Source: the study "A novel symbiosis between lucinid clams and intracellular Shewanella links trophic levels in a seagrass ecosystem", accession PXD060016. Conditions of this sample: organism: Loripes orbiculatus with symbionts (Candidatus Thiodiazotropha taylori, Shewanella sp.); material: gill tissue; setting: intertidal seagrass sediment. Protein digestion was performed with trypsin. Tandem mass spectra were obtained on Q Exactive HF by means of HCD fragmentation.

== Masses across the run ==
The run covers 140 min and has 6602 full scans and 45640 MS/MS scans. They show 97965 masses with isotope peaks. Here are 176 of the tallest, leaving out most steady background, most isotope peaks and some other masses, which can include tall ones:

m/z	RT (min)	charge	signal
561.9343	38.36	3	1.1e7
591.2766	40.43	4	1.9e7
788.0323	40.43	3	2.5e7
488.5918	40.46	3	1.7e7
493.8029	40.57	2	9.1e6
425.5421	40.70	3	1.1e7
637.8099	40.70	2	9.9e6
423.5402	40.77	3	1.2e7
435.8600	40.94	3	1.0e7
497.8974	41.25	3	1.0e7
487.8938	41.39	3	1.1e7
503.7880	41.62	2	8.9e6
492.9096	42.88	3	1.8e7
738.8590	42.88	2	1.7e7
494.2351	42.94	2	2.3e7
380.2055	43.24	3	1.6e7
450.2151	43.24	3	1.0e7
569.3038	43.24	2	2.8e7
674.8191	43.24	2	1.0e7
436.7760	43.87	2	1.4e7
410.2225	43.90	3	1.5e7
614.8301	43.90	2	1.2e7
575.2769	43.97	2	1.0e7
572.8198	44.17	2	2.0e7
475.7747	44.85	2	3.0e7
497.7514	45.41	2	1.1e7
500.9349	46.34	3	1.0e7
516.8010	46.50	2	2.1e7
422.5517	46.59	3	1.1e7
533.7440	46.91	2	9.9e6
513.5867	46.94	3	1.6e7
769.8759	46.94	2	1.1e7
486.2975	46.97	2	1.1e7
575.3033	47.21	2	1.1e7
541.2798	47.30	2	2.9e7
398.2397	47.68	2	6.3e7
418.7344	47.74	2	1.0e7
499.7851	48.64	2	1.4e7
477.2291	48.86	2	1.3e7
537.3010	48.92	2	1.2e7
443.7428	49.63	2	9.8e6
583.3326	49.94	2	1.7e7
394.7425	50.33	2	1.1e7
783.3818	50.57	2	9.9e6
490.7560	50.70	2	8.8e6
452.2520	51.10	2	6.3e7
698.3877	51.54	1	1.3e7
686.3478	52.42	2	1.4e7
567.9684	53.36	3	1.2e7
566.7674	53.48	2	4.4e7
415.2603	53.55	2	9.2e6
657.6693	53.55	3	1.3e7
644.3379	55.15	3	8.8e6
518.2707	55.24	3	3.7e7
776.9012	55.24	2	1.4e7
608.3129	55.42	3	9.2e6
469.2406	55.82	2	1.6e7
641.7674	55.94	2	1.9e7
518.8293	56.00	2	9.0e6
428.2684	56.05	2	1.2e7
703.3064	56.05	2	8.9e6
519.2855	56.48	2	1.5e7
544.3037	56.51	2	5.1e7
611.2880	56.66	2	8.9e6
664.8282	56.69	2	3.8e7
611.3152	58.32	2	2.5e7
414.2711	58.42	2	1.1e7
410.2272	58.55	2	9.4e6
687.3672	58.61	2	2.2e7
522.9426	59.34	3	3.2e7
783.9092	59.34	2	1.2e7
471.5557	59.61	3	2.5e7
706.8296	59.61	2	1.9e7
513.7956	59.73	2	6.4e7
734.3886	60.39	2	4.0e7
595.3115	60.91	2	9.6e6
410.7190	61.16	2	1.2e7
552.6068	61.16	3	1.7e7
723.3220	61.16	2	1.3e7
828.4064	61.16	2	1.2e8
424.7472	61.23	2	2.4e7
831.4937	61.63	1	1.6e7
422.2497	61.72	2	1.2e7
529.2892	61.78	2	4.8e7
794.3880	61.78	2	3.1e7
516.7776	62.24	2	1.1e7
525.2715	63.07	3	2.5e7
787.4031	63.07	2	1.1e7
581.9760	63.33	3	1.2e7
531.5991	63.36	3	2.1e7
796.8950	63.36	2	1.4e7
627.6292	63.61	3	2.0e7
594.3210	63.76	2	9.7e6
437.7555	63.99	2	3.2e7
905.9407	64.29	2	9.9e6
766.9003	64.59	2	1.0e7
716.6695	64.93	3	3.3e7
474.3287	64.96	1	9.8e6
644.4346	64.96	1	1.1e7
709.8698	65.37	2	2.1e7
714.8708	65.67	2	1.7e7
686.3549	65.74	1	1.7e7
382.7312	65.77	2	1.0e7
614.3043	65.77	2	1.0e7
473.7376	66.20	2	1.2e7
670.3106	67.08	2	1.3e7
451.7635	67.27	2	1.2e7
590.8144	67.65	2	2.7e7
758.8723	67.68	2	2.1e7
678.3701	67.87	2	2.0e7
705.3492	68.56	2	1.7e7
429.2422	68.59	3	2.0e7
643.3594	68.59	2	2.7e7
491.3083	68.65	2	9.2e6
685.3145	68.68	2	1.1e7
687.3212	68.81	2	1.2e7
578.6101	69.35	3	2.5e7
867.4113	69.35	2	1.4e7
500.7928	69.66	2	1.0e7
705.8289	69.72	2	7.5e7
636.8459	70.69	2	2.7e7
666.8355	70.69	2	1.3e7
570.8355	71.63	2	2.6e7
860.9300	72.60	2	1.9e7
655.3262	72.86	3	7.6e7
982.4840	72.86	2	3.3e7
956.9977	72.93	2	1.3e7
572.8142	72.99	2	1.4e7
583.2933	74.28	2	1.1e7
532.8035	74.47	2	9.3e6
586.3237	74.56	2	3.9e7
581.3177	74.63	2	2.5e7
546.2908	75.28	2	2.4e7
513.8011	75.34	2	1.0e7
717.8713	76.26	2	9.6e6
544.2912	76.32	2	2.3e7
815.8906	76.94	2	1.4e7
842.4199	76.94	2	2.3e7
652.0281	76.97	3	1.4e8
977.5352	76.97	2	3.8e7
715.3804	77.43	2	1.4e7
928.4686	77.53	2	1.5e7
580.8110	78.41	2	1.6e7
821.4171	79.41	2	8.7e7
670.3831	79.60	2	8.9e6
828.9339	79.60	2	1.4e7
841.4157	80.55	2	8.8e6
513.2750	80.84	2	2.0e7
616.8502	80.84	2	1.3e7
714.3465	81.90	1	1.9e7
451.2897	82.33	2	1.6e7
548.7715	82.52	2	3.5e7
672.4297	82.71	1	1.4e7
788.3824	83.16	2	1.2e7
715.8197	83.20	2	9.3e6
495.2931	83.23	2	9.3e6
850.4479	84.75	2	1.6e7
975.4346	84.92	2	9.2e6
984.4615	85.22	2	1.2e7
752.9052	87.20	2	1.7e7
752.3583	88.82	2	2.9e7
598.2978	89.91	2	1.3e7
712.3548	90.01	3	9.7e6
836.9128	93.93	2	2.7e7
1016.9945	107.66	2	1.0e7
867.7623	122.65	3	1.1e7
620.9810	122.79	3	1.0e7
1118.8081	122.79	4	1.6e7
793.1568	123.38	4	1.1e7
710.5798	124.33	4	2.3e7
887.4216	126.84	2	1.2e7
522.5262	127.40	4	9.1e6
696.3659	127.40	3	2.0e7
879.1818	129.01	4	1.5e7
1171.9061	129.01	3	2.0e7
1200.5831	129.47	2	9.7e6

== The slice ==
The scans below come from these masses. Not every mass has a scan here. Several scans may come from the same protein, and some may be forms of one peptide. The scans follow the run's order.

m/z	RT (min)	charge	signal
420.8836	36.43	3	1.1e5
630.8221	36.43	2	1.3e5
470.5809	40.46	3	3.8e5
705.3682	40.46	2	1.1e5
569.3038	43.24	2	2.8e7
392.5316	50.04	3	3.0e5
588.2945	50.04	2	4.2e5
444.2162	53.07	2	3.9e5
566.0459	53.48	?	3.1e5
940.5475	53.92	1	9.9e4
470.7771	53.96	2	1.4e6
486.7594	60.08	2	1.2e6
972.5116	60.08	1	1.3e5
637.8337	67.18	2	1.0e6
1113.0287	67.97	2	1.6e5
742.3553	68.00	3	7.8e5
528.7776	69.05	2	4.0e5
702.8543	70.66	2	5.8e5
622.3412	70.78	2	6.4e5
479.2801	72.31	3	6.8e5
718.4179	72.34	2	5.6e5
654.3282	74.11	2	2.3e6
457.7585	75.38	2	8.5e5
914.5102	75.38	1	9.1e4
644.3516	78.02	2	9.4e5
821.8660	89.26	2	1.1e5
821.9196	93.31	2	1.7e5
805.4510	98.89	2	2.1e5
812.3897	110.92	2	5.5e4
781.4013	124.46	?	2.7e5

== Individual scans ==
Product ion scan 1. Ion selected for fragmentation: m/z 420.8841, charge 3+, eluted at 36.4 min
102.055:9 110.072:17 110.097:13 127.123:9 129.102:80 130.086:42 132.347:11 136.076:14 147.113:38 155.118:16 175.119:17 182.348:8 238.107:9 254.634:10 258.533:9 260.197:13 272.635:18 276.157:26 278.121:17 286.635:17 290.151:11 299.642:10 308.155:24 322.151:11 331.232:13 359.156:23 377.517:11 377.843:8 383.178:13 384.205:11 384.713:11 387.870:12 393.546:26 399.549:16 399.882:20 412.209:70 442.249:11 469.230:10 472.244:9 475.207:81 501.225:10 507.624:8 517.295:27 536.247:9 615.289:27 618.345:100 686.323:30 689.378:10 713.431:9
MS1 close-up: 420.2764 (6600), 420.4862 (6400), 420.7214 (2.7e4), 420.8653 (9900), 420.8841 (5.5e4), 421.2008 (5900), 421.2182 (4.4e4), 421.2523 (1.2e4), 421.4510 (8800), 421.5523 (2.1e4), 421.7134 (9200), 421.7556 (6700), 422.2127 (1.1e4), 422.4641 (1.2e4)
Peptide call: M[Oxidation]GRNPATGEAIK
Confidence: 0.99
Source protein: Viral histone-like protein (JAZ07_12550, A0A9E4N3V1, Candidatus Thiodiazotropha)
Ions assigned:
147.11 → y1
260.20 → y2
331.23 → y3
517.30 → y5
618.35 → y6
689.38 → y7
475.21 → b4
238.11 → b4^2+
286.64 → b5^2+
322.15 → b6^2+
501.23 → b10^2+
129.10 → y1-H2O
130.09 → y1-NH3
384.71 → y8-H2O^2+
278.12 → b5-NH3^2+
399.55 → precursor-CH4SO^3+
359.16 → int. ATGE
102.06 → Imm-E
399.88 → precursor-CH4SO^3+ isotope

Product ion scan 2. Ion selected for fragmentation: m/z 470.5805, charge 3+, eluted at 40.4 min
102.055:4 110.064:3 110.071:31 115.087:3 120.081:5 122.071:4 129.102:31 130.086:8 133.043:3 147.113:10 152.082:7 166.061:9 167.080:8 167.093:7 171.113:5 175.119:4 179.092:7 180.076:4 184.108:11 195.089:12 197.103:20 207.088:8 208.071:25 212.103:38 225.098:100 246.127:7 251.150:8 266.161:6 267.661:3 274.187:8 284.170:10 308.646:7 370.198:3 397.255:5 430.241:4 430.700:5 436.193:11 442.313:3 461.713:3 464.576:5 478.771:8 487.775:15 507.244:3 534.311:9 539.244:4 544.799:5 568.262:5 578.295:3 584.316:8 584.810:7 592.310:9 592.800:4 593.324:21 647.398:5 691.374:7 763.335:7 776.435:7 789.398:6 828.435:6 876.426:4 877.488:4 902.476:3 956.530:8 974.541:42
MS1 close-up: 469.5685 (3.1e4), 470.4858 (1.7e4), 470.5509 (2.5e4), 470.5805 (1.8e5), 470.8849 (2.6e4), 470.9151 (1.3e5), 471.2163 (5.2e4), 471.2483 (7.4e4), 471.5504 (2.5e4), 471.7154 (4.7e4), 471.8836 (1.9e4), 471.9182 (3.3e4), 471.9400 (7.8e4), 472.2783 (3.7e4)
Peptide call: SHPNPTEIHLHK
Confidence: 0.99
Source protein: DUF971 domain-containing protein (JAZ07_12310, A0A9E4KEC7, Candidatus Thiodiazotropha)
Ions assigned:
147.11 → y1
284.17 → y2
397.26 → y3
534.31 → y4
267.66 → y4^2+
647.40 → y5
776.44 → y6
877.49 → y7
974.54 → y8
487.78 → y8^2+
544.80 → y9^2+
593.32 → y10^2+
225.10 → b2
436.19 → b4
763.34 → b7
876.43 → b8
507.24 → b9^2+
129.10 → y1-H2O
130.09 → y1-NH3
266.16 → y2-H2O
430.24 → y7-H2O^2+
956.53 → y8-H2O
478.77 → y8-H2O^2+
584.32 → y10-H2O^2+
584.81 → y10-NH3^2+
207.09 → b2-H2O
308.65 → b6-H2O^2+
197.10 → a2
464.58 → precursor-H2O^3+
184.11 → int. PN-CO
212.10 → int. PN
251.15 → int. IH
539.24 → int. PNPTE
578.30 → int. PTEIH
691.37 → int. PTEIHL
102.06 → Imm-E
110.07 → Imm-H

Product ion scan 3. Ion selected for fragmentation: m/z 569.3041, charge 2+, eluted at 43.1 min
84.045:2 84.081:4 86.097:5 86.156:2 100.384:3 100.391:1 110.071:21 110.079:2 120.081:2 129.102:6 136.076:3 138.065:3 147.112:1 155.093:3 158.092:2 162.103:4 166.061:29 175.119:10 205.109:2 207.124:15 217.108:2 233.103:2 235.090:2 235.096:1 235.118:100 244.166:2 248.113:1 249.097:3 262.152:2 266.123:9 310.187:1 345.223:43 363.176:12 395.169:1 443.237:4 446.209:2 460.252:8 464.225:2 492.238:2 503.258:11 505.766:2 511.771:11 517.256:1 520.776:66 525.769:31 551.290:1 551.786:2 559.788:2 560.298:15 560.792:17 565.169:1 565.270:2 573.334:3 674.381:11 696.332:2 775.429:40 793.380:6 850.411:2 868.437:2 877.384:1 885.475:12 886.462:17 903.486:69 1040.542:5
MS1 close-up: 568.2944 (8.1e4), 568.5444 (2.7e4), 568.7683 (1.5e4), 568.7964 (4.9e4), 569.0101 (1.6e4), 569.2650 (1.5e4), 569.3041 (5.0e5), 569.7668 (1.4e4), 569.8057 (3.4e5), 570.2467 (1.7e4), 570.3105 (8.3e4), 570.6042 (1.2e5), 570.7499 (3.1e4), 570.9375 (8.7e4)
Peptide call: not identified

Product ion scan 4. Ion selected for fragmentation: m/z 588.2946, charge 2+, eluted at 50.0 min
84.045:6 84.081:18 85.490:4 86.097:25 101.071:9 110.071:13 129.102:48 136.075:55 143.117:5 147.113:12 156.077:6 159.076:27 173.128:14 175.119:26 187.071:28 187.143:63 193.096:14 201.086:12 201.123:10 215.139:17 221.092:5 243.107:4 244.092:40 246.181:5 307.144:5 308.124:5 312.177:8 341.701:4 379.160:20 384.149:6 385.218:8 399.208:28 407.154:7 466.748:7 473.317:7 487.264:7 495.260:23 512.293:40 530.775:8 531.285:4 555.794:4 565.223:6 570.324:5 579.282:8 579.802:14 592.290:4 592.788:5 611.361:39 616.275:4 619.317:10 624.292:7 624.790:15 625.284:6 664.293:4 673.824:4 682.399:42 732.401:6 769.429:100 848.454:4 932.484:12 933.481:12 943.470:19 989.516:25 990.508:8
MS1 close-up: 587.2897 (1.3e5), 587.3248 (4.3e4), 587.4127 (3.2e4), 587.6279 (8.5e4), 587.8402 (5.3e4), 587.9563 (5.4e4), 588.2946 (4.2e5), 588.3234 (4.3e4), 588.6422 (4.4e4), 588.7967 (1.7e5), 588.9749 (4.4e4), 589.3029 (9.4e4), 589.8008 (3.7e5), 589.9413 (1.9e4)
Peptide call: DAGYSAVISHR
Confidence: 0.99
Source protein: Enolase (eno, A0A9E4KCX2, Candidatus Thiodiazotropha)
Ions assigned:
175.12 → y1
312.18 → y2
399.21 → y3
512.29 → y4
611.36 → y5
682.40 → y6
341.70 → y6^2+
769.43 → y7
385.22 → y7^2+
932.48 → y8
466.75 → y8^2+
989.52 → y9
495.26 → y9^2+
530.78 → y10^2+
187.07 → b2
244.09 → b3
407.15 → b4
565.22 → b6
664.29 → b7
159.08 → a2
379.16 → a4
579.28 → precursor-H2O^2+
173.13 → int. IS-CO
193.10 → int. GY-CO
201.12 → int. IS
221.09 → int. GY
308.12 → int. GYS
86.10 → Imm-L/I
110.07 → Imm-H
136.08 → Imm-Y
933.48 → y8 isotope

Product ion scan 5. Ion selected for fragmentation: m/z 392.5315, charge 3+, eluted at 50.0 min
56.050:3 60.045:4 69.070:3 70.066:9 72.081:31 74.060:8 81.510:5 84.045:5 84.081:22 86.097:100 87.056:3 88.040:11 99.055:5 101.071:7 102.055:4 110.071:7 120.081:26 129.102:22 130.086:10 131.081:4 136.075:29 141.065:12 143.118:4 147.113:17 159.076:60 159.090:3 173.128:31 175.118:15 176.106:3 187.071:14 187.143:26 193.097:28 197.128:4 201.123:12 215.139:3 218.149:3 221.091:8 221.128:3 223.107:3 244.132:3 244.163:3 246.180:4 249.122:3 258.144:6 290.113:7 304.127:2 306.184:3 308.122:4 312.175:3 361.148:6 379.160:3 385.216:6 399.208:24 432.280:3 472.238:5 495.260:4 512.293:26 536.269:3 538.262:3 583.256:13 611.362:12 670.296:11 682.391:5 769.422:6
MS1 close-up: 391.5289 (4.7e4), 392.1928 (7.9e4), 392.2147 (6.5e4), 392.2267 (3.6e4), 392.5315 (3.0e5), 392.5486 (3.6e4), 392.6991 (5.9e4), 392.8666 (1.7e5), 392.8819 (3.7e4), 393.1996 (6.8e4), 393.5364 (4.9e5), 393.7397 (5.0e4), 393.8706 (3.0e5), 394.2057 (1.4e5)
The same neutral mass as scan 4, at another charge and at about the same time. Recurring here: that scan's y2, y3, y4, y5, y6, y7, y7^2+ and y9^2+.
Peptide call: DAGYSAVISHR
Confidence: 0.99
Source protein: Enolase (eno, A0A9E4KCX2, Candidatus Thiodiazotropha)
Ions assigned:
175.12 → y1
312.18 → y2
399.21 → y3
512.29 → y4
611.36 → y5
306.18 → y5^2+
682.39 → y6
769.42 → y7
385.22 → y7^2+
495.26 → y9^2+
187.07 → b2
88.04 → a1
159.08 → a2
173.13 → int. IS-CO
193.10 → int. GY-CO
201.12 → int. IS
221.09 → int. GY
258.14 → int. SAV
290.11 → int. GYS-H2O
308.12 → int. GYS
379.16 → int. AGYS
60.05 → Imm-S
72.08 → Imm-V
86.10 → Imm-L/I
110.07 → Imm-H
136.08 → Imm-Y

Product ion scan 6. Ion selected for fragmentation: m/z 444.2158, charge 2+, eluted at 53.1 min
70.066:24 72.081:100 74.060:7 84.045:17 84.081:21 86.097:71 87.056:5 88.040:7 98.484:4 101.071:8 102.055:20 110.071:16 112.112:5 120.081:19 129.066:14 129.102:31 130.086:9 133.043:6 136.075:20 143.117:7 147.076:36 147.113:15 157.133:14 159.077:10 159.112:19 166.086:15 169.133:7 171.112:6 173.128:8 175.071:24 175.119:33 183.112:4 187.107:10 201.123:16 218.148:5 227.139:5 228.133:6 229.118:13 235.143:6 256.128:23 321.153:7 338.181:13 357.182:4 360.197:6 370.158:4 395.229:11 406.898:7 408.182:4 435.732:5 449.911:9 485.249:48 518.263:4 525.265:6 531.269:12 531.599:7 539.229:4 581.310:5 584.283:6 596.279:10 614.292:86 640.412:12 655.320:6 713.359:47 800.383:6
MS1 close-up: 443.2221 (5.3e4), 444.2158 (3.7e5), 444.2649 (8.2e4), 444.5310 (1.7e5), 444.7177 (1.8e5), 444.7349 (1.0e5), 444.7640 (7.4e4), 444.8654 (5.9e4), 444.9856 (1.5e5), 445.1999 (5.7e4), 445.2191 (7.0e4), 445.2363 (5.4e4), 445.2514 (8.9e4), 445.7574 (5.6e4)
Peptide call: SSVEFYR
Confidence: 0.99
Ions assigned:
175.12 → y1
338.18 → y2
485.25 → y3
614.29 → y4
713.36 → y5
357.18 → y5^2+
800.38 → y6
175.07 → b2
321.15 → y2-NH3
596.28 → y4-H2O
256.13 → b3-H2O
147.08 → a2
159.11 → int. SV-CO
187.11 → int. SV
201.12 → int. VE-CO
229.12 → int. VE
72.08 → Imm-V
84.05 → Imm-E-H2O
102.06 → Imm-E
120.08 → Imm-F
136.08 → Imm-Y

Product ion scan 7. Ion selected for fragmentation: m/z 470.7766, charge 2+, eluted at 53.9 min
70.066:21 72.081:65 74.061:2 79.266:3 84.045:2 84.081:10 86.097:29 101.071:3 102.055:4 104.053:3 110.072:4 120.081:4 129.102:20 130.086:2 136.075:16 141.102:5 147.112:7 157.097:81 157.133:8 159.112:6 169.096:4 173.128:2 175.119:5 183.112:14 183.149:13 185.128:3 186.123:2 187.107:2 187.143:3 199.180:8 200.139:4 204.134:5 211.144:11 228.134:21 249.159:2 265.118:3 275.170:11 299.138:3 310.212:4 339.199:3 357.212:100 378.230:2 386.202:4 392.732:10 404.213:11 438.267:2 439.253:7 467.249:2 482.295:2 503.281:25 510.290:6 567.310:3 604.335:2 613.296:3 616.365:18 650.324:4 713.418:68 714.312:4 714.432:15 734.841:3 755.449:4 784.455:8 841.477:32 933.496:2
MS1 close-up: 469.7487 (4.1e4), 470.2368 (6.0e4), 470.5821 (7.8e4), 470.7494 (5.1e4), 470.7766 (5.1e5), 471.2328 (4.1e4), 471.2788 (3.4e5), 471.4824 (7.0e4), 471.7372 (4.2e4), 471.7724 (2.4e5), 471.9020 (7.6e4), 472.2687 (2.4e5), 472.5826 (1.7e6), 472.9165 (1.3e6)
Peptide call: VGAPLVEAGK
Confidence: 0.99
Ions assigned:
147.11 → y1
204.13 → y2
275.17 → y3
404.21 → y4
503.28 → y5
616.37 → y6
713.42 → y7
357.21 → y7^2+
784.46 → y8
392.73 → y8^2+
841.48 → y9
157.10 → b2
228.13 → b3
438.27 → b5
130.09 → y1-NH3
186.12 → y2-H2O
187.11 → y2-NH3
386.20 → y4-H2O
129.10 → a2
200.14 → a3
141.10 → int. AP-CO
169.10 → int. AP
183.15 → int. PL-CO
211.14 → int. PL
310.21 → int. PLV
339.20 → int. GAPL
439.25 → int. PLVE
510.29 → int. PLVEA
567.31 → int. PLVEAG
70.07 → Imm-P
72.08 → Imm-V
84.05 → Imm-E-H2O
84.08 → Imm-K-NH3
86.10 → Imm-L/I
102.06 → Imm-E

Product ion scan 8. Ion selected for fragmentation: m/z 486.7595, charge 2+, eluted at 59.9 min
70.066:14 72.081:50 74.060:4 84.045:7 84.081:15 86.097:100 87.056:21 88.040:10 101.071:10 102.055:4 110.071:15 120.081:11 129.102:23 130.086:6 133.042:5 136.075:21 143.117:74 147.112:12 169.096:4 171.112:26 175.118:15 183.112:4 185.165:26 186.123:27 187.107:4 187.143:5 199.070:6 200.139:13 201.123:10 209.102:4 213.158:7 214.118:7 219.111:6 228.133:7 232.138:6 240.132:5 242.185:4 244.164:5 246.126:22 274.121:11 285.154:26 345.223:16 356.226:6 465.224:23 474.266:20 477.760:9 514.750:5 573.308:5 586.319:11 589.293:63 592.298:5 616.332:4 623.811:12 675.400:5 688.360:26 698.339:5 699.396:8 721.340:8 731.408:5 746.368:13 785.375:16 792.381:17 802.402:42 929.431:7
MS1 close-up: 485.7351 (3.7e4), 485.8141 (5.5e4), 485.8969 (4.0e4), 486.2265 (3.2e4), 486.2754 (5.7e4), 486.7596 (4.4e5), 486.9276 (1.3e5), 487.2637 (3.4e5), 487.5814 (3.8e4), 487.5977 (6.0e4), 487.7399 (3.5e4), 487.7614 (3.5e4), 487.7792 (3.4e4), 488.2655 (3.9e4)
Peptide call: GLNVDEIRG
Confidence: 0.95
Source protein: Small ribosomal subunit protein uS5 (rpsE, A0A1S2TWL4, Shewanella algae)
Ions assigned:
232.14 → y2
345.22 → y3
474.27 → y4
589.29 → y5
688.36 → y6
802.40 → y7
171.11 → b2
285.15 → b3
785.38 → y7-NH3
143.12 → a2
186.12 → int. NV-CO
200.14 → int. LN-CO
214.12 → int. NV
228.13 → int. LN
72.08 → Imm-V
84.05 → Imm-E-H2O
86.10 → Imm-L/I
87.06 → Imm-N
88.04 → Imm-D
102.06 → Imm-E

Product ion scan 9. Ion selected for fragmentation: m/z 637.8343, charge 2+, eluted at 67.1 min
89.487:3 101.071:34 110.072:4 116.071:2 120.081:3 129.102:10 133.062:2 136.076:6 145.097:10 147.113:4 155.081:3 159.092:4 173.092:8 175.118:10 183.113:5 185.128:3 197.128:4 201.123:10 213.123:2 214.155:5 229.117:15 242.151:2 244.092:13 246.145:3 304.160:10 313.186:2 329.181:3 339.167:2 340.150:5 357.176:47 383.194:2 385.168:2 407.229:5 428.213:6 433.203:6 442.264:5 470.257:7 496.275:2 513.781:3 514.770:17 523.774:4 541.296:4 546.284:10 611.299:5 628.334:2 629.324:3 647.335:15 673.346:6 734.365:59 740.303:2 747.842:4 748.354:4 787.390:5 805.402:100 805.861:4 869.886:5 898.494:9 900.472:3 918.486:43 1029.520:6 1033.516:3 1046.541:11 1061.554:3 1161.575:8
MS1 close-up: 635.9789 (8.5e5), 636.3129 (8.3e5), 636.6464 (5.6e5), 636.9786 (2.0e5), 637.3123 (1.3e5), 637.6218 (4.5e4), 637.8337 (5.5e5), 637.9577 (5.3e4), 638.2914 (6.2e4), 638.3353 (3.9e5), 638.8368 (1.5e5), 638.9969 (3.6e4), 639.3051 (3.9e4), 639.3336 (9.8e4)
Peptide call: LDQLASTLEER
Confidence: 0.99
Source protein: NADH-quinone oxidoreductase subunit C (nuoC, A0A9E4P5Q4, Candidatus Thiodiazotropha)
Ions assigned:
175.12 → y1
304.16 → y2
433.20 → y3
546.28 → y4
647.34 → y5
734.37 → y6
805.40 → y7
918.49 → y8
1046.54 → y9
523.77 → y9^2+
1161.58 → y10
229.12 → b2
357.18 → b3
470.26 → b4
541.30 → b5
628.33 → b6
787.39 → y7-H2O
900.47 → y8-H2O
1029.52 → y9-NH3
514.77 → y9-H2O^2+
339.17 → b3-H2O
340.15 → b3-NH3
611.30 → b6-NH3
201.12 → a2
329.18 → a3
442.26 → a4
629.32 → precursor-NH3^2+
185.13 → int. LA
214.16 → int. QL-CO
242.15 → int. QL
244.09 → int. DQ
313.19 → int. QLA
428.21 → int. DQLA
101.07 → Imm-Q

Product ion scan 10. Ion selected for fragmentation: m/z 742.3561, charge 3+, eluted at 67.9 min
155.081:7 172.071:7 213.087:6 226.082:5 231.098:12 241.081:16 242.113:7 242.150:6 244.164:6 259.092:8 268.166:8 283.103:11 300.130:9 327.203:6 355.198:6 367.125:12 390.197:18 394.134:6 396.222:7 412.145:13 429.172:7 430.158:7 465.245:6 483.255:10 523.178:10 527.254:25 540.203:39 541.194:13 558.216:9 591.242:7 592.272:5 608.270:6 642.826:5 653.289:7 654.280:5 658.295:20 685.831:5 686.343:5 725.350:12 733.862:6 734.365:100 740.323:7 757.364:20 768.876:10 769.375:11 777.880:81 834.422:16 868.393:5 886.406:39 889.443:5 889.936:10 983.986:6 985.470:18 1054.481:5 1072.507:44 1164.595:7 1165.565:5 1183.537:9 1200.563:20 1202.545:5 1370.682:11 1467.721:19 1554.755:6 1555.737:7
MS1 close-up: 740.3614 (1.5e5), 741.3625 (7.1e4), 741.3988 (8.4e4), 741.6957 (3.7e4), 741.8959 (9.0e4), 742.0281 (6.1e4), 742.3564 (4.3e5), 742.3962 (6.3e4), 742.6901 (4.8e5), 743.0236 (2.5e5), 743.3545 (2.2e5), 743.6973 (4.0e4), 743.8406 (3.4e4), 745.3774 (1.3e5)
Peptide call: EEGNQISPGLQSVEVMHGGEK
Confidence: 0.99
Source protein: Rhodanese-like domain-containing protein (JAZ07_17180, A0A9E4T6L9, Candidatus Thiodiazotropha)
Ions assigned:
390.20 → y4
527.25 → y5
658.30 → y6
757.36 → y7
886.41 → y8
985.47 → y9
1072.51 → y10
1200.56 → y11
1467.72 → y14
734.37 → y14^2+
1554.76 → y15
777.88 → y15^2+
834.42 → y16^2+
983.99 → y19^2+
259.09 → b2
430.16 → b4
558.22 → b5
868.39 → y8-H2O
1183.54 → y11-NH3
592.27 → y11-NH3^2+
768.88 → y15-H2O^2+
889.44 → y17-H2O^2+
889.94 → y17-NH3^2+
241.08 → b2-H2O
412.15 → b4-H2O
540.20 → b5-H2O
653.29 → b6-H2O
740.32 → b7-H2O
231.10 → a2
155.08 → int. PG
172.07 → int. GN
242.11 → int. SPG
242.15 → int. QI
268.17 → int. PGL
300.13 → int. GNQ
355.20 → int. ISPG
396.22 → int. PGLQ
429.17 → int. EGNQ
483.26 → int. PGLQS
769.38 → y15-H2O^2+ isotope

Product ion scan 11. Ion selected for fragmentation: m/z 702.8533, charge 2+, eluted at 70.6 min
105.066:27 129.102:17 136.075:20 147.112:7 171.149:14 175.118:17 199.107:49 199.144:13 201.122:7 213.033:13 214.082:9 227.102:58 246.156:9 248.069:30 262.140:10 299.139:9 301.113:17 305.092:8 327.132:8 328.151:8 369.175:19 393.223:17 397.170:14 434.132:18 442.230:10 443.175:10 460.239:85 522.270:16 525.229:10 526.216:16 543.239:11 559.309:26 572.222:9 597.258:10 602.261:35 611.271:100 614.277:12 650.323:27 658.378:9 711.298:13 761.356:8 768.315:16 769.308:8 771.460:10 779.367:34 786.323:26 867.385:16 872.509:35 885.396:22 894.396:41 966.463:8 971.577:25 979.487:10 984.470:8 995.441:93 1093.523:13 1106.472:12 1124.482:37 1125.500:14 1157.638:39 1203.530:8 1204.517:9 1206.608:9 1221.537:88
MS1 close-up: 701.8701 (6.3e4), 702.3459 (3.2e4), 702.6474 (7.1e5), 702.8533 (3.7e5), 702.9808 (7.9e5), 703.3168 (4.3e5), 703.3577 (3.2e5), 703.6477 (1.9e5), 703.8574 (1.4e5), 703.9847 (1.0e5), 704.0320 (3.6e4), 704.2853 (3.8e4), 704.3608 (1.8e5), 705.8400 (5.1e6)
Peptide call: SC[Carbamidomethyl]GEVTLVVPTDK
Confidence: 0.99
Source protein: NADH-quinone oxidoreductase subunit C (nuoC, A0A9E4P5Q4, Candidatus Thiodiazotropha)
Ions assigned:
147.11 → y1
262.14 → y2
460.24 → y4
559.31 → y5
658.38 → y6
771.46 → y7
872.51 → y8
971.58 → y9
1157.64 → y11
248.07 → b2
305.09 → b3
434.13 → b4
129.10 → y1-H2O
442.23 → y4-H2O

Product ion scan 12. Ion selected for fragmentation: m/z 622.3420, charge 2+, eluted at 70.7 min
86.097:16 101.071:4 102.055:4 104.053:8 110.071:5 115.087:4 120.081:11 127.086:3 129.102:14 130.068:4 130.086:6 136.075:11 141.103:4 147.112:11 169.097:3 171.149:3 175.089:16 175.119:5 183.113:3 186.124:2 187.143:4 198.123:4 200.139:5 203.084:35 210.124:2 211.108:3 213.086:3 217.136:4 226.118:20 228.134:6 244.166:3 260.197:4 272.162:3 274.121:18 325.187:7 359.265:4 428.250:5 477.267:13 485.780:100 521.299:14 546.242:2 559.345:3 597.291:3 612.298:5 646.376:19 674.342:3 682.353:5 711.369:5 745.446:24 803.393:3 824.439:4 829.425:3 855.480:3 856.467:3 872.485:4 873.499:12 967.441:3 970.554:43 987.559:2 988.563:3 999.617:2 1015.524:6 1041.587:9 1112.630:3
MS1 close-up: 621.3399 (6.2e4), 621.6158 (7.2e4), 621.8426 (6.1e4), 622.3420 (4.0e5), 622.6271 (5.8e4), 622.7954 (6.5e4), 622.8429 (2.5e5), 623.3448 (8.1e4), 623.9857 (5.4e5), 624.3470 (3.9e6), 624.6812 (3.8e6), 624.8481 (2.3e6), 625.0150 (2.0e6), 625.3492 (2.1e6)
Peptide call: MAAPQVSAEVLK
Confidence: 0.99
Ions assigned:
147.11 → y1
260.20 → y2
359.27 → y3
559.35 → y5
646.38 → y6
745.45 → y7
873.50 → y8
970.55 → y9
485.78 → y9^2+
1041.59 → y10
521.30 → y10^2+
1112.63 → y11
203.08 → b2
274.12 → b3
129.10 → y1-H2O
130.09 → y1-NH3
856.47 → y8-NH3
428.25 → y8-H2O^2+
477.27 → y9-NH3^2+
175.09 → a2
141.10 → int. AP-CO
169.10 → int. AP
198.12 → int. PQ-CO
200.14 → int. QV-CO
226.12 → int. PQ
228.13 → int. QV
325.19 → int. PQV
612.30 → int. PQVSAE
86.10 → Imm-L/I
101.07 → Imm-Q
102.06 → Imm-E
104.05 → Imm-M

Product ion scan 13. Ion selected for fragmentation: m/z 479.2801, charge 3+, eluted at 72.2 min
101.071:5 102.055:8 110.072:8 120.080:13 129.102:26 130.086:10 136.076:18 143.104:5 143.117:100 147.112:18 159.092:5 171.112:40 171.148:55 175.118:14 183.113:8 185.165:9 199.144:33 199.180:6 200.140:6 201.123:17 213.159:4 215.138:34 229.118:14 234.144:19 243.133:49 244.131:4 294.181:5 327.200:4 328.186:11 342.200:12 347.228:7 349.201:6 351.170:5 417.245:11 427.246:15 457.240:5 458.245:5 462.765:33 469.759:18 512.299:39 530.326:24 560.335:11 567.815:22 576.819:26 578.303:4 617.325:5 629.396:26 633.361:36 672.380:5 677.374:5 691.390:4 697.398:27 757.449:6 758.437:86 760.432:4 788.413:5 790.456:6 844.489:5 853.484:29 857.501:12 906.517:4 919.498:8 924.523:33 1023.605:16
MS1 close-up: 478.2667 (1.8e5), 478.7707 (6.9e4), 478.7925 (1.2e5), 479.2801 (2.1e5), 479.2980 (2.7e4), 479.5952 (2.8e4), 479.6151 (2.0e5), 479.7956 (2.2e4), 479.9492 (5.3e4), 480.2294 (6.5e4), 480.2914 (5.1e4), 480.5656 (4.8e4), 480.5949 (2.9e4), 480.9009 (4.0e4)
Peptide call: AVLEVAGVHNVLSK
Confidence: 0.99
Source protein: Small ribosomal subunit protein uS5 (rpsE, A0A1S2TWL4, Shewanella algae)
Ions assigned:
147.11 → y1
234.14 → y2
347.23 → y3
560.34 → y5
697.40 → y6
349.20 → y6^2+
853.48 → y8
427.25 → y8^2+
924.52 → y9
462.77 → y9^2+
576.82 → y11^2+
633.36 → y12^2+
171.11 → b2
129.10 → y1-H2O
130.09 → y1-NH3
215.14 → y4-NH3^2+
906.52 → y9-H2O
567.82 → y11-H2O^2+
143.12 → a2
183.11 → int. LS-H2O
185.17 → int. VL-CO
201.12 → int. LS
213.16 → int. VL
229.12 → int. EV
243.13 → int. LE
327.20 → int. NVL
342.20 → int. VLE
102.06 → Imm-E
110.07 → Imm-H

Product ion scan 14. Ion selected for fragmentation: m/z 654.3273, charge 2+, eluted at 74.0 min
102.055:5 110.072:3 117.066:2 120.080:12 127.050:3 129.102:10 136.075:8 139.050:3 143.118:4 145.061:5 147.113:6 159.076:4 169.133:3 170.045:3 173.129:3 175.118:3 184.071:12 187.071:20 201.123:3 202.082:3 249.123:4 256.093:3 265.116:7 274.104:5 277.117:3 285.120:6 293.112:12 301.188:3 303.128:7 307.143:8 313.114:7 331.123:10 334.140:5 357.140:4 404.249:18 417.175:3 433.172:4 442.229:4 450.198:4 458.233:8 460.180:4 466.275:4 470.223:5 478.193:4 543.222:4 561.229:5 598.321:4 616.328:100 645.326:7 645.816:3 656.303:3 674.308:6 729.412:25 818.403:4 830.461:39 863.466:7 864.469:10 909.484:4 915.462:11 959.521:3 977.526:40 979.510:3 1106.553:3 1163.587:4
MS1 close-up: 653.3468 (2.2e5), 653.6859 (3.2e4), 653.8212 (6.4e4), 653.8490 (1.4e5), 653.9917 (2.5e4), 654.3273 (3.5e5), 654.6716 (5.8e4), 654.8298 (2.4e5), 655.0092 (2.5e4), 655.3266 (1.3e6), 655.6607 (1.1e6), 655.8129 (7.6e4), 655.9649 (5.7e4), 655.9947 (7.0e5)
Peptide call: GSGEFTIPDSGIK
Confidence: 0.99
Source protein: Viral histone-like protein (JAZ07_12550, A0A9E4N3V1, Candidatus Thiodiazotropha)
Ions assigned:
147.11 → y1
404.25 → y4
616.33 → y6
729.41 → y7
830.46 → y8
977.53 → y9
1163.59 → y11
145.06 → b2
202.08 → b3
331.12 → b4
478.19 → b5
129.10 → y1-H2O
598.32 → y6-H2O
959.52 → y9-H2O
127.05 → b2-H2O
184.07 → b3-H2O
313.11 → b4-H2O
460.18 → b5-H2O
561.23 → b6-H2O
674.31 → b7-H2O
117.07 → a2
303.13 → a4
450.20 → a5
645.33 → precursor-H2O^2+
645.82 → precursor-NH3^2+
159.08 → int. GE-CO
187.07 → int. GE
249.12 → int. FT
256.09 → int. SGE-H2O
274.10 → int. SGE
277.12 → int. EF
334.14 → int. GEF
357.14 → int. PDSG
470.22 → int. PDSGI
102.06 → Imm-E
120.08 → Imm-F

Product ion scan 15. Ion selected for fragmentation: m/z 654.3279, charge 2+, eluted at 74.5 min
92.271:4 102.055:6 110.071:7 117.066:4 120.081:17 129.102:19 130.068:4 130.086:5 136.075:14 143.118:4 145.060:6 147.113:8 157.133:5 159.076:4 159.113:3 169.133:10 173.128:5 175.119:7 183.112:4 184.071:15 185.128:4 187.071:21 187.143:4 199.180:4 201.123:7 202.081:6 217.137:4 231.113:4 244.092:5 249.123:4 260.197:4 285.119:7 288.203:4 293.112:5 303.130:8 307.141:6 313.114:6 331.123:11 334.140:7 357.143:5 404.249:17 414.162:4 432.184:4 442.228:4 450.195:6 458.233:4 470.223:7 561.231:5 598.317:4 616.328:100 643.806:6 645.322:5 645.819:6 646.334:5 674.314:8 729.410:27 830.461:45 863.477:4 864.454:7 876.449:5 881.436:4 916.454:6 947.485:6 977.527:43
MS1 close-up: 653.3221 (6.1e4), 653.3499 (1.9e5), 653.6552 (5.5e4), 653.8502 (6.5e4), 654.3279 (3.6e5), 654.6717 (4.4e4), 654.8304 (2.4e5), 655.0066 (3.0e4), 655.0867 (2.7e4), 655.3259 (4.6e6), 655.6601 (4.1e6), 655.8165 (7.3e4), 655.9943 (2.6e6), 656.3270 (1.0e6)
The same precursor as scan 14 and at about the same time. Shared peaks include scan 14's b3, b4, y1, y4, y6, y7, y8 and y9.
Peptide call: GSGEFTIPDSGIK
Confidence: 0.99
Source protein: Viral histone-like protein (JAZ07_12550, A0A9E4N3V1, Candidatus Thiodiazotropha)
Ions assigned:
147.11 → y1
260.20 → y2
404.25 → y4
616.33 → y6
729.41 → y7
830.46 → y8
977.53 → y9
145.06 → b2
202.08 → b3
331.12 → b4
129.10 → y1-H2O
130.09 → y1-NH3
598.32 → y6-H2O
184.07 → b3-H2O
313.11 → b4-H2O
561.23 → b6-H2O
674.31 → b7-H2O
117.07 → a2
303.13 → a4
645.32 → precursor-H2O^2+
159.08 → int. GE-CO
187.07 → int. GE
231.11 → int. FT-H2O
249.12 → int. FT
334.14 → int. GEF
470.22 → int. PDSGI
102.06 → Imm-E
120.08 → Imm-F
645.82 → precursor-H2O^2+ isotope

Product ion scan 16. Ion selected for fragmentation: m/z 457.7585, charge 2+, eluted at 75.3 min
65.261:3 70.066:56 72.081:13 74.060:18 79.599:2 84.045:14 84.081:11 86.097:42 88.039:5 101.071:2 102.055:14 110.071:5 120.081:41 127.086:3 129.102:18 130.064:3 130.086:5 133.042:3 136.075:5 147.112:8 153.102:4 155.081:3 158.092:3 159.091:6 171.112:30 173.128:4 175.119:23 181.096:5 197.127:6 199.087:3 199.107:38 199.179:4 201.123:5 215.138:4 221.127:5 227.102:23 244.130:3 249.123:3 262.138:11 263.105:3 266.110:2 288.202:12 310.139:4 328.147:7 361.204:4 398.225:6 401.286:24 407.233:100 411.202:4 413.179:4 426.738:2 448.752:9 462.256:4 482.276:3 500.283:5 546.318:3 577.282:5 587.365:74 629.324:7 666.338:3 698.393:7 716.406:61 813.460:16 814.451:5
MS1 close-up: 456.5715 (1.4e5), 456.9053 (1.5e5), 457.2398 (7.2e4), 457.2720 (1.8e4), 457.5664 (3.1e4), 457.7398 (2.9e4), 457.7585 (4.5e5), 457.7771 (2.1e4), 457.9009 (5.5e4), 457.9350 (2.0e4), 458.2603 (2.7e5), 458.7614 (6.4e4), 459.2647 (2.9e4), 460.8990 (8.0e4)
Peptide call: TPEWIIR
Confidence: 0.99
Source protein: Rhodanese-like domain-containing protein (JAZ07_17180, A0A9E4T6L9, Candidatus Thiodiazotropha)
Ions assigned:
175.12 → y1
288.20 → y2
401.29 → y3
587.37 → y4
716.41 → y5
813.46 → y6
407.23 → y6^2+
199.11 → b2
328.15 → b3
158.09 → y1-NH3
698.39 → y5-H2O
398.23 → y6-H2O^2+
181.10 → b2-H2O
310.14 → b3-H2O
74.06 → a1
171.11 → a2
448.75 → precursor-H2O^2+
227.10 → int. PE
413.18 → int. PEW
70.07 → Imm-P
84.05 → Imm-E-H2O
86.10 → Imm-L/I
102.06 → Imm-E
159.09 → Imm-W

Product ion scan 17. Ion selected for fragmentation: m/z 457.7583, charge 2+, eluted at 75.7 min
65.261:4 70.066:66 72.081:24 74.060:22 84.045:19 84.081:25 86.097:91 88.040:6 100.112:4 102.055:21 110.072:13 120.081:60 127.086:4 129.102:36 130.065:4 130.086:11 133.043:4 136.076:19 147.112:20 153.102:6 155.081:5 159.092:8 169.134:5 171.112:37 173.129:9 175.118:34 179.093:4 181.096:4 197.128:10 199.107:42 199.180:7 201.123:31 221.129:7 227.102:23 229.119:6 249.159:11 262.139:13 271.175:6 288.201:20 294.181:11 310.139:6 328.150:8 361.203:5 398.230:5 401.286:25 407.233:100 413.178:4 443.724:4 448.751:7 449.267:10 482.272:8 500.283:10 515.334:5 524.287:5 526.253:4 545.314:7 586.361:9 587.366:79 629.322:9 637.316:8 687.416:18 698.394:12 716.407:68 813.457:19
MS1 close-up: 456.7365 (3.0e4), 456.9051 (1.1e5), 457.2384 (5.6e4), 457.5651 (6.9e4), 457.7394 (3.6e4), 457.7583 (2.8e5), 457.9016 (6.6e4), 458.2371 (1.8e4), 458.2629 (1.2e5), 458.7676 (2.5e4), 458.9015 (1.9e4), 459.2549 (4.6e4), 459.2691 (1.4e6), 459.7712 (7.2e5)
Same precursor as scan 16 and at about the same time. The peaks in common include that scan's b3, y1, y2, y3, y4, y5, y6 and y6^2+.
Peptide call: TPEWIIR
Confidence: 0.99
Source protein: Rhodanese-like domain-containing protein (JAZ07_17180, A0A9E4T6L9, Candidatus Thiodiazotropha)
Ions assigned:
175.12 → y1
288.20 → y2
401.29 → y3
587.37 → y4
716.41 → y5
813.46 → y6
407.23 → y6^2+
199.11 → b2
328.15 → b3
271.18 → y2-NH3
698.39 → y5-H2O
398.23 → y6-H2O^2+
181.10 → b2-H2O
310.14 → b3-H2O
74.06 → a1
171.11 → a2
448.75 → precursor-H2O^2+
227.10 → int. PE
70.07 → Imm-P
84.05 → Imm-E-H2O
86.10 → Imm-L/I
102.06 → Imm-E
159.09 → Imm-W

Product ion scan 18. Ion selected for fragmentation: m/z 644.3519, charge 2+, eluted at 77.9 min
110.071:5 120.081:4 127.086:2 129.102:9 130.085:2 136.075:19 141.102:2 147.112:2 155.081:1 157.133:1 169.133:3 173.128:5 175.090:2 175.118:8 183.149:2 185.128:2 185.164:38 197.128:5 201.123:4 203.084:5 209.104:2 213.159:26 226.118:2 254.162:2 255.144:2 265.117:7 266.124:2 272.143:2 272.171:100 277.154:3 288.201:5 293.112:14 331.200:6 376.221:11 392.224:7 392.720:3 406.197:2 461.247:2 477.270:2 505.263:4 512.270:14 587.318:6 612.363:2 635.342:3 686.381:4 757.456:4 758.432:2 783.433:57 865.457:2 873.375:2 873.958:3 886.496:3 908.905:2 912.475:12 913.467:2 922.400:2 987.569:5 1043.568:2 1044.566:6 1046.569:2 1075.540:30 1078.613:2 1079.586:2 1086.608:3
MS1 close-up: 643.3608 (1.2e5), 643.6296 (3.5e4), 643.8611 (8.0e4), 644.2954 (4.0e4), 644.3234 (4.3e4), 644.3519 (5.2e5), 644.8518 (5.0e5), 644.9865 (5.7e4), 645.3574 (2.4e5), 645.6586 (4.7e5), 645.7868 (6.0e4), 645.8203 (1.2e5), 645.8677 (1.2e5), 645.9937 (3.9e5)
Peptide call: VIYEPVSIDPR
Confidence: 0.99
Source protein: NADH-quinone oxidoreductase subunit C (nuoC, A0A9E4P5Q4, Candidatus Thiodiazotropha)
Ions assigned:
175.12 → y1
272.17 → y2
587.32 → y5
686.38 → y6
783.43 → y7
392.22 → y7^2+
912.48 → y8
1075.54 → y9
213.16 → b2
376.22 → b3
505.26 → b4
254.16 → y2-H2O
255.14 → y2-NH3
185.16 → a2
477.27 → a4
635.34 → precursor-H2O^2+
169.13 → int. PV-CO
173.13 → int. SI-CO
197.13 → int. PV
201.12 → int. SI
265.12 → int. YE-CO
277.15 → int. IY
293.11 → int. YE
406.20 → int. IYE
512.27 → int. PVSID
136.08 → Imm-Y

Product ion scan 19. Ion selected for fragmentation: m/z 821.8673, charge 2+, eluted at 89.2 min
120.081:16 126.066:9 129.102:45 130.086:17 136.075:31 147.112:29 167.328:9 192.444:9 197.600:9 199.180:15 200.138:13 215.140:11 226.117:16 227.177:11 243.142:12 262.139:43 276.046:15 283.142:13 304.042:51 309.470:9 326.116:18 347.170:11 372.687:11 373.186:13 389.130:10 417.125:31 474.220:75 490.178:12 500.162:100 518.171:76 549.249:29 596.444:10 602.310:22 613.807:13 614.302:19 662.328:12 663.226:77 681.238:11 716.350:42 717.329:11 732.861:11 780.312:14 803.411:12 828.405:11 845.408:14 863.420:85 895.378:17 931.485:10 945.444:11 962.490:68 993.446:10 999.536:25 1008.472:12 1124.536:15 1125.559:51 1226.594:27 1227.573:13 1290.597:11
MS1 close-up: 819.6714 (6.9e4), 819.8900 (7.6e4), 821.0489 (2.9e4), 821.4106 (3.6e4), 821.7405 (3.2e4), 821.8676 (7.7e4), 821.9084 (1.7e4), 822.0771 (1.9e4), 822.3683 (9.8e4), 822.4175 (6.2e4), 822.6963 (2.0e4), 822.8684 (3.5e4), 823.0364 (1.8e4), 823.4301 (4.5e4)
Peptide call: unknown

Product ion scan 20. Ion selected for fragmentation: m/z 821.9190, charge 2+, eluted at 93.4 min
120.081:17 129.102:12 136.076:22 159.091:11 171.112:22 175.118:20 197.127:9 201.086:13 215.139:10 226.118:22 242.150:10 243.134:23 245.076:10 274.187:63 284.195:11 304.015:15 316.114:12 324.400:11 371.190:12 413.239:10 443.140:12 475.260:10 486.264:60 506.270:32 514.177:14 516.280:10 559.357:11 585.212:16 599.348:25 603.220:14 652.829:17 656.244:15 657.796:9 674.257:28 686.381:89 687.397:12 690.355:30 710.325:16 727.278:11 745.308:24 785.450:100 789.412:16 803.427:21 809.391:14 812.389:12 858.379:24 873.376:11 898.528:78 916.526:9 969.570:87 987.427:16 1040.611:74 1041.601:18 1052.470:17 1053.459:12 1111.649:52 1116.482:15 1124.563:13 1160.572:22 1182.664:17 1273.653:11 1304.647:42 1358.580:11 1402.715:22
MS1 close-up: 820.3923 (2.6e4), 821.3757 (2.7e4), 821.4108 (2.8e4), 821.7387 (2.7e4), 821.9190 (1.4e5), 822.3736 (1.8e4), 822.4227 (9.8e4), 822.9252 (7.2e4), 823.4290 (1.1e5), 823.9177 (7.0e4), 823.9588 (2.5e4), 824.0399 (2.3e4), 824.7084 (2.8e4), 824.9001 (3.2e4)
Peptide call: ESDEAAAALVSLPDVR
Confidence: 0.99
Source protein: ParA family protein (JAZ07_05995, A0A9E4KAJ5, Candidatus Thiodiazotropha)
Ions assigned:
175.12 → y1
274.19 → y2
486.26 → y4
599.35 → y5
686.38 → y6
785.45 → y7
898.53 → y8
969.57 → y9
1040.61 → y10
1111.65 → y11
603.22 → b6
674.26 → b7
858.38 → b9
443.14 → b4-H2O
514.18 → b5-H2O
585.21 → b6-H2O
656.24 → b7-H2O
727.28 → b8-H2O
201.09 → int. EA
245.08 → int. DE
284.20 → int. ALV
316.11 → int. DEA

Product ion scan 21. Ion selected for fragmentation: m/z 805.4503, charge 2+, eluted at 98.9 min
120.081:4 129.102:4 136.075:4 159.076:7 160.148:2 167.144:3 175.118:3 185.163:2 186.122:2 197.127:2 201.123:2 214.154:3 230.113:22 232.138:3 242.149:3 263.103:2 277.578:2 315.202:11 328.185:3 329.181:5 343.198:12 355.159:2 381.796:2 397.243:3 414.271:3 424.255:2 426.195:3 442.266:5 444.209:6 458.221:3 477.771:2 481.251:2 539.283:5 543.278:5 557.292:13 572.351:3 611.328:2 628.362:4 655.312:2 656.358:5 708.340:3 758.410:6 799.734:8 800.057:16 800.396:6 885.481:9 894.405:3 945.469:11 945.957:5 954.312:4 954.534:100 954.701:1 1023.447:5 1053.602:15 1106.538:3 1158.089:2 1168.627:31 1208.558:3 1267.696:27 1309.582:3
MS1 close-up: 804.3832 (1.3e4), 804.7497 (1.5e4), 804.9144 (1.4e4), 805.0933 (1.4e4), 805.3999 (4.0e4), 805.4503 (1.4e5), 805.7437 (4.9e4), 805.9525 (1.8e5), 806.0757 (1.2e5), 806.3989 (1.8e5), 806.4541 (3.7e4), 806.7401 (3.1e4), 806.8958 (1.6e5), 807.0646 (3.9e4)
Peptide call: LSQDLVLQGREPVR
Confidence: 0.60
Source protein: DUF3488 and DUF4129 domain-containing transglutaminase family protein (JAZ07_04855, A0A9E4KAT6, Candidatus Thiodiazotropha), if the peptide is right
Ions assigned:
175.12 → y1
477.77 → y8^2+
1053.60 → y9
201.12 → b2
329.18 → b3
444.21 → b4
557.29 → b5
656.36 → b6
426.20 → b4-H2O
539.28 → b5-H2O
611.33 → b11-H2O^2+
628.36 → a6
328.19 → int. DLV

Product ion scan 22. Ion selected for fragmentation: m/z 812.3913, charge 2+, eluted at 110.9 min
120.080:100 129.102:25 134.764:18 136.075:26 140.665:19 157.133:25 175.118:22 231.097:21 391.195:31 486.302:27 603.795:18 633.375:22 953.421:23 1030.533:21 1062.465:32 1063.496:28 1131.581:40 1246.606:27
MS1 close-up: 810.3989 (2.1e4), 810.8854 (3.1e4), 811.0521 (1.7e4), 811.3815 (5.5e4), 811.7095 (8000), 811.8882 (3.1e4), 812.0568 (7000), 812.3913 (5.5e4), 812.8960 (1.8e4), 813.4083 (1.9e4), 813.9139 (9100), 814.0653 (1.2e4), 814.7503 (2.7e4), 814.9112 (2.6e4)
Peptide call: TEFDTSFYFPLTR
Confidence: 0.98
Ions assigned:
175.12 → y1
486.30 → y4
633.38 → y5
1030.53 → y8
1131.58 → y9
1246.61 → y10
231.10 → b2
120.08 → Imm-F
136.08 → Imm-Y

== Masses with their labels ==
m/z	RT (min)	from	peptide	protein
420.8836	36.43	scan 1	M[Oxidation]GRNPATGEAIK	Viral histone-like protein (A0A9E4N3V1)
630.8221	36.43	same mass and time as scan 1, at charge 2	M[Oxidation]GRNPATGEAIK	Viral histone-like protein (A0A9E4N3V1)
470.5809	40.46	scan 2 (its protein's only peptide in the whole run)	SHPNPTEIHLHK	DUF971 domain-containing protein (A0A9E4KEC7) (rests on one peptide)
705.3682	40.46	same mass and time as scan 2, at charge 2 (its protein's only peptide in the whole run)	SHPNPTEIHLHK	DUF971 domain-containing protein (A0A9E4KEC7) (rests on one peptide)
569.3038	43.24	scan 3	unknown	-
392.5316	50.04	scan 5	DAGYSAVISHR	eno
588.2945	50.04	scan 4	DAGYSAVISHR	eno
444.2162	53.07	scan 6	SSVEFYR	-
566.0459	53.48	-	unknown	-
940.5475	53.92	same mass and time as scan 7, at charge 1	VGAPLVEAGK	-
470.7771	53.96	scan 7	VGAPLVEAGK	-
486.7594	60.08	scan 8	GLNVDEIRG	rpsE
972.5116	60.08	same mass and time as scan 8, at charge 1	GLNVDEIRG	rpsE
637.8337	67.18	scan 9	LDQLASTLEER	nuoC
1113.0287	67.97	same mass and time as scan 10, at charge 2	EEGNQISPGLQSVEVMHGGEK	Rhodanese-like domain-containing protein (A0A9E4T6L9)
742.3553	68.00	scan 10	EEGNQISPGLQSVEVMHGGEK	Rhodanese-like domain-containing protein (A0A9E4T6L9)
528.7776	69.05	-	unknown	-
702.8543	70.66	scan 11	SC[Carbamidomethyl]GEVTLVVPTDK	nuoC
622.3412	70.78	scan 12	MAAPQVSAEVLK	-
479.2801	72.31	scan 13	AVLEVAGVHNVLSK	rpsE
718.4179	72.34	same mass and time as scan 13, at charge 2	AVLEVAGVHNVLSK	rpsE
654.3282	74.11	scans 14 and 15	GSGEFTIPDSGIK	Viral histone-like protein (A0A9E4N3V1)
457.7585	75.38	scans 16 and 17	TPEWIIR	Rhodanese-like domain-containing protein (A0A9E4T6L9)
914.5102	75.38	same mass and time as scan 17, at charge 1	TPEWIIR	Rhodanese-like domain-containing protein (A0A9E4T6L9)
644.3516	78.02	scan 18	VIYEPVSIDPR	nuoC
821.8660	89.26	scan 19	unknown	-
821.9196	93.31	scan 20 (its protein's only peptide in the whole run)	ESDEAAAALVSLPDVR	ParA family protein (A0A9E4KAJ5) (rests on one peptide)
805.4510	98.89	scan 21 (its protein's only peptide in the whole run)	LSQDLVLQGREPVR (uncertain)	DUF3488 and DUF4129 domain-containing transglutaminase family protein (A0A9E4KAT6), if the peptide is right (rests on one peptide)
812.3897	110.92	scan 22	TEFDTSFYFPLTR	-
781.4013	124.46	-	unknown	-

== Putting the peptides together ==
- Scans 1, 14 and 15: 2 peptides of Viral histone-like protein (JAZ07_12550, A0A9E4N3V1, Candidatus Thiodiazotropha). These scans cover residues 76-88 and 101-112 of its 134 residues.
- Scans 8 and 13: 2 peptides of Small ribosomal subunit protein uS5 (rpsE, A0A1S2TWL4, Shewanella algae). These scans cover residues 114-127 and 159-167 of its 167 residues.
- Scans 9, 11 and 18: 3 peptides of NADH-quinone oxidoreductase subunit C (nuoC, A0A9E4P5Q4, Candidatus Thiodiazotropha). These scans cover residues 5-15, 26-38 and 195-205 of its 231 residues.
- Scans 10, 16 and 17: 2 peptides of Rhodanese-like domain-containing protein (JAZ07_17180, A0A9E4T6L9, Candidatus Thiodiazotropha). These scans cover residues 25-45 and 112-118 of its 223 residues.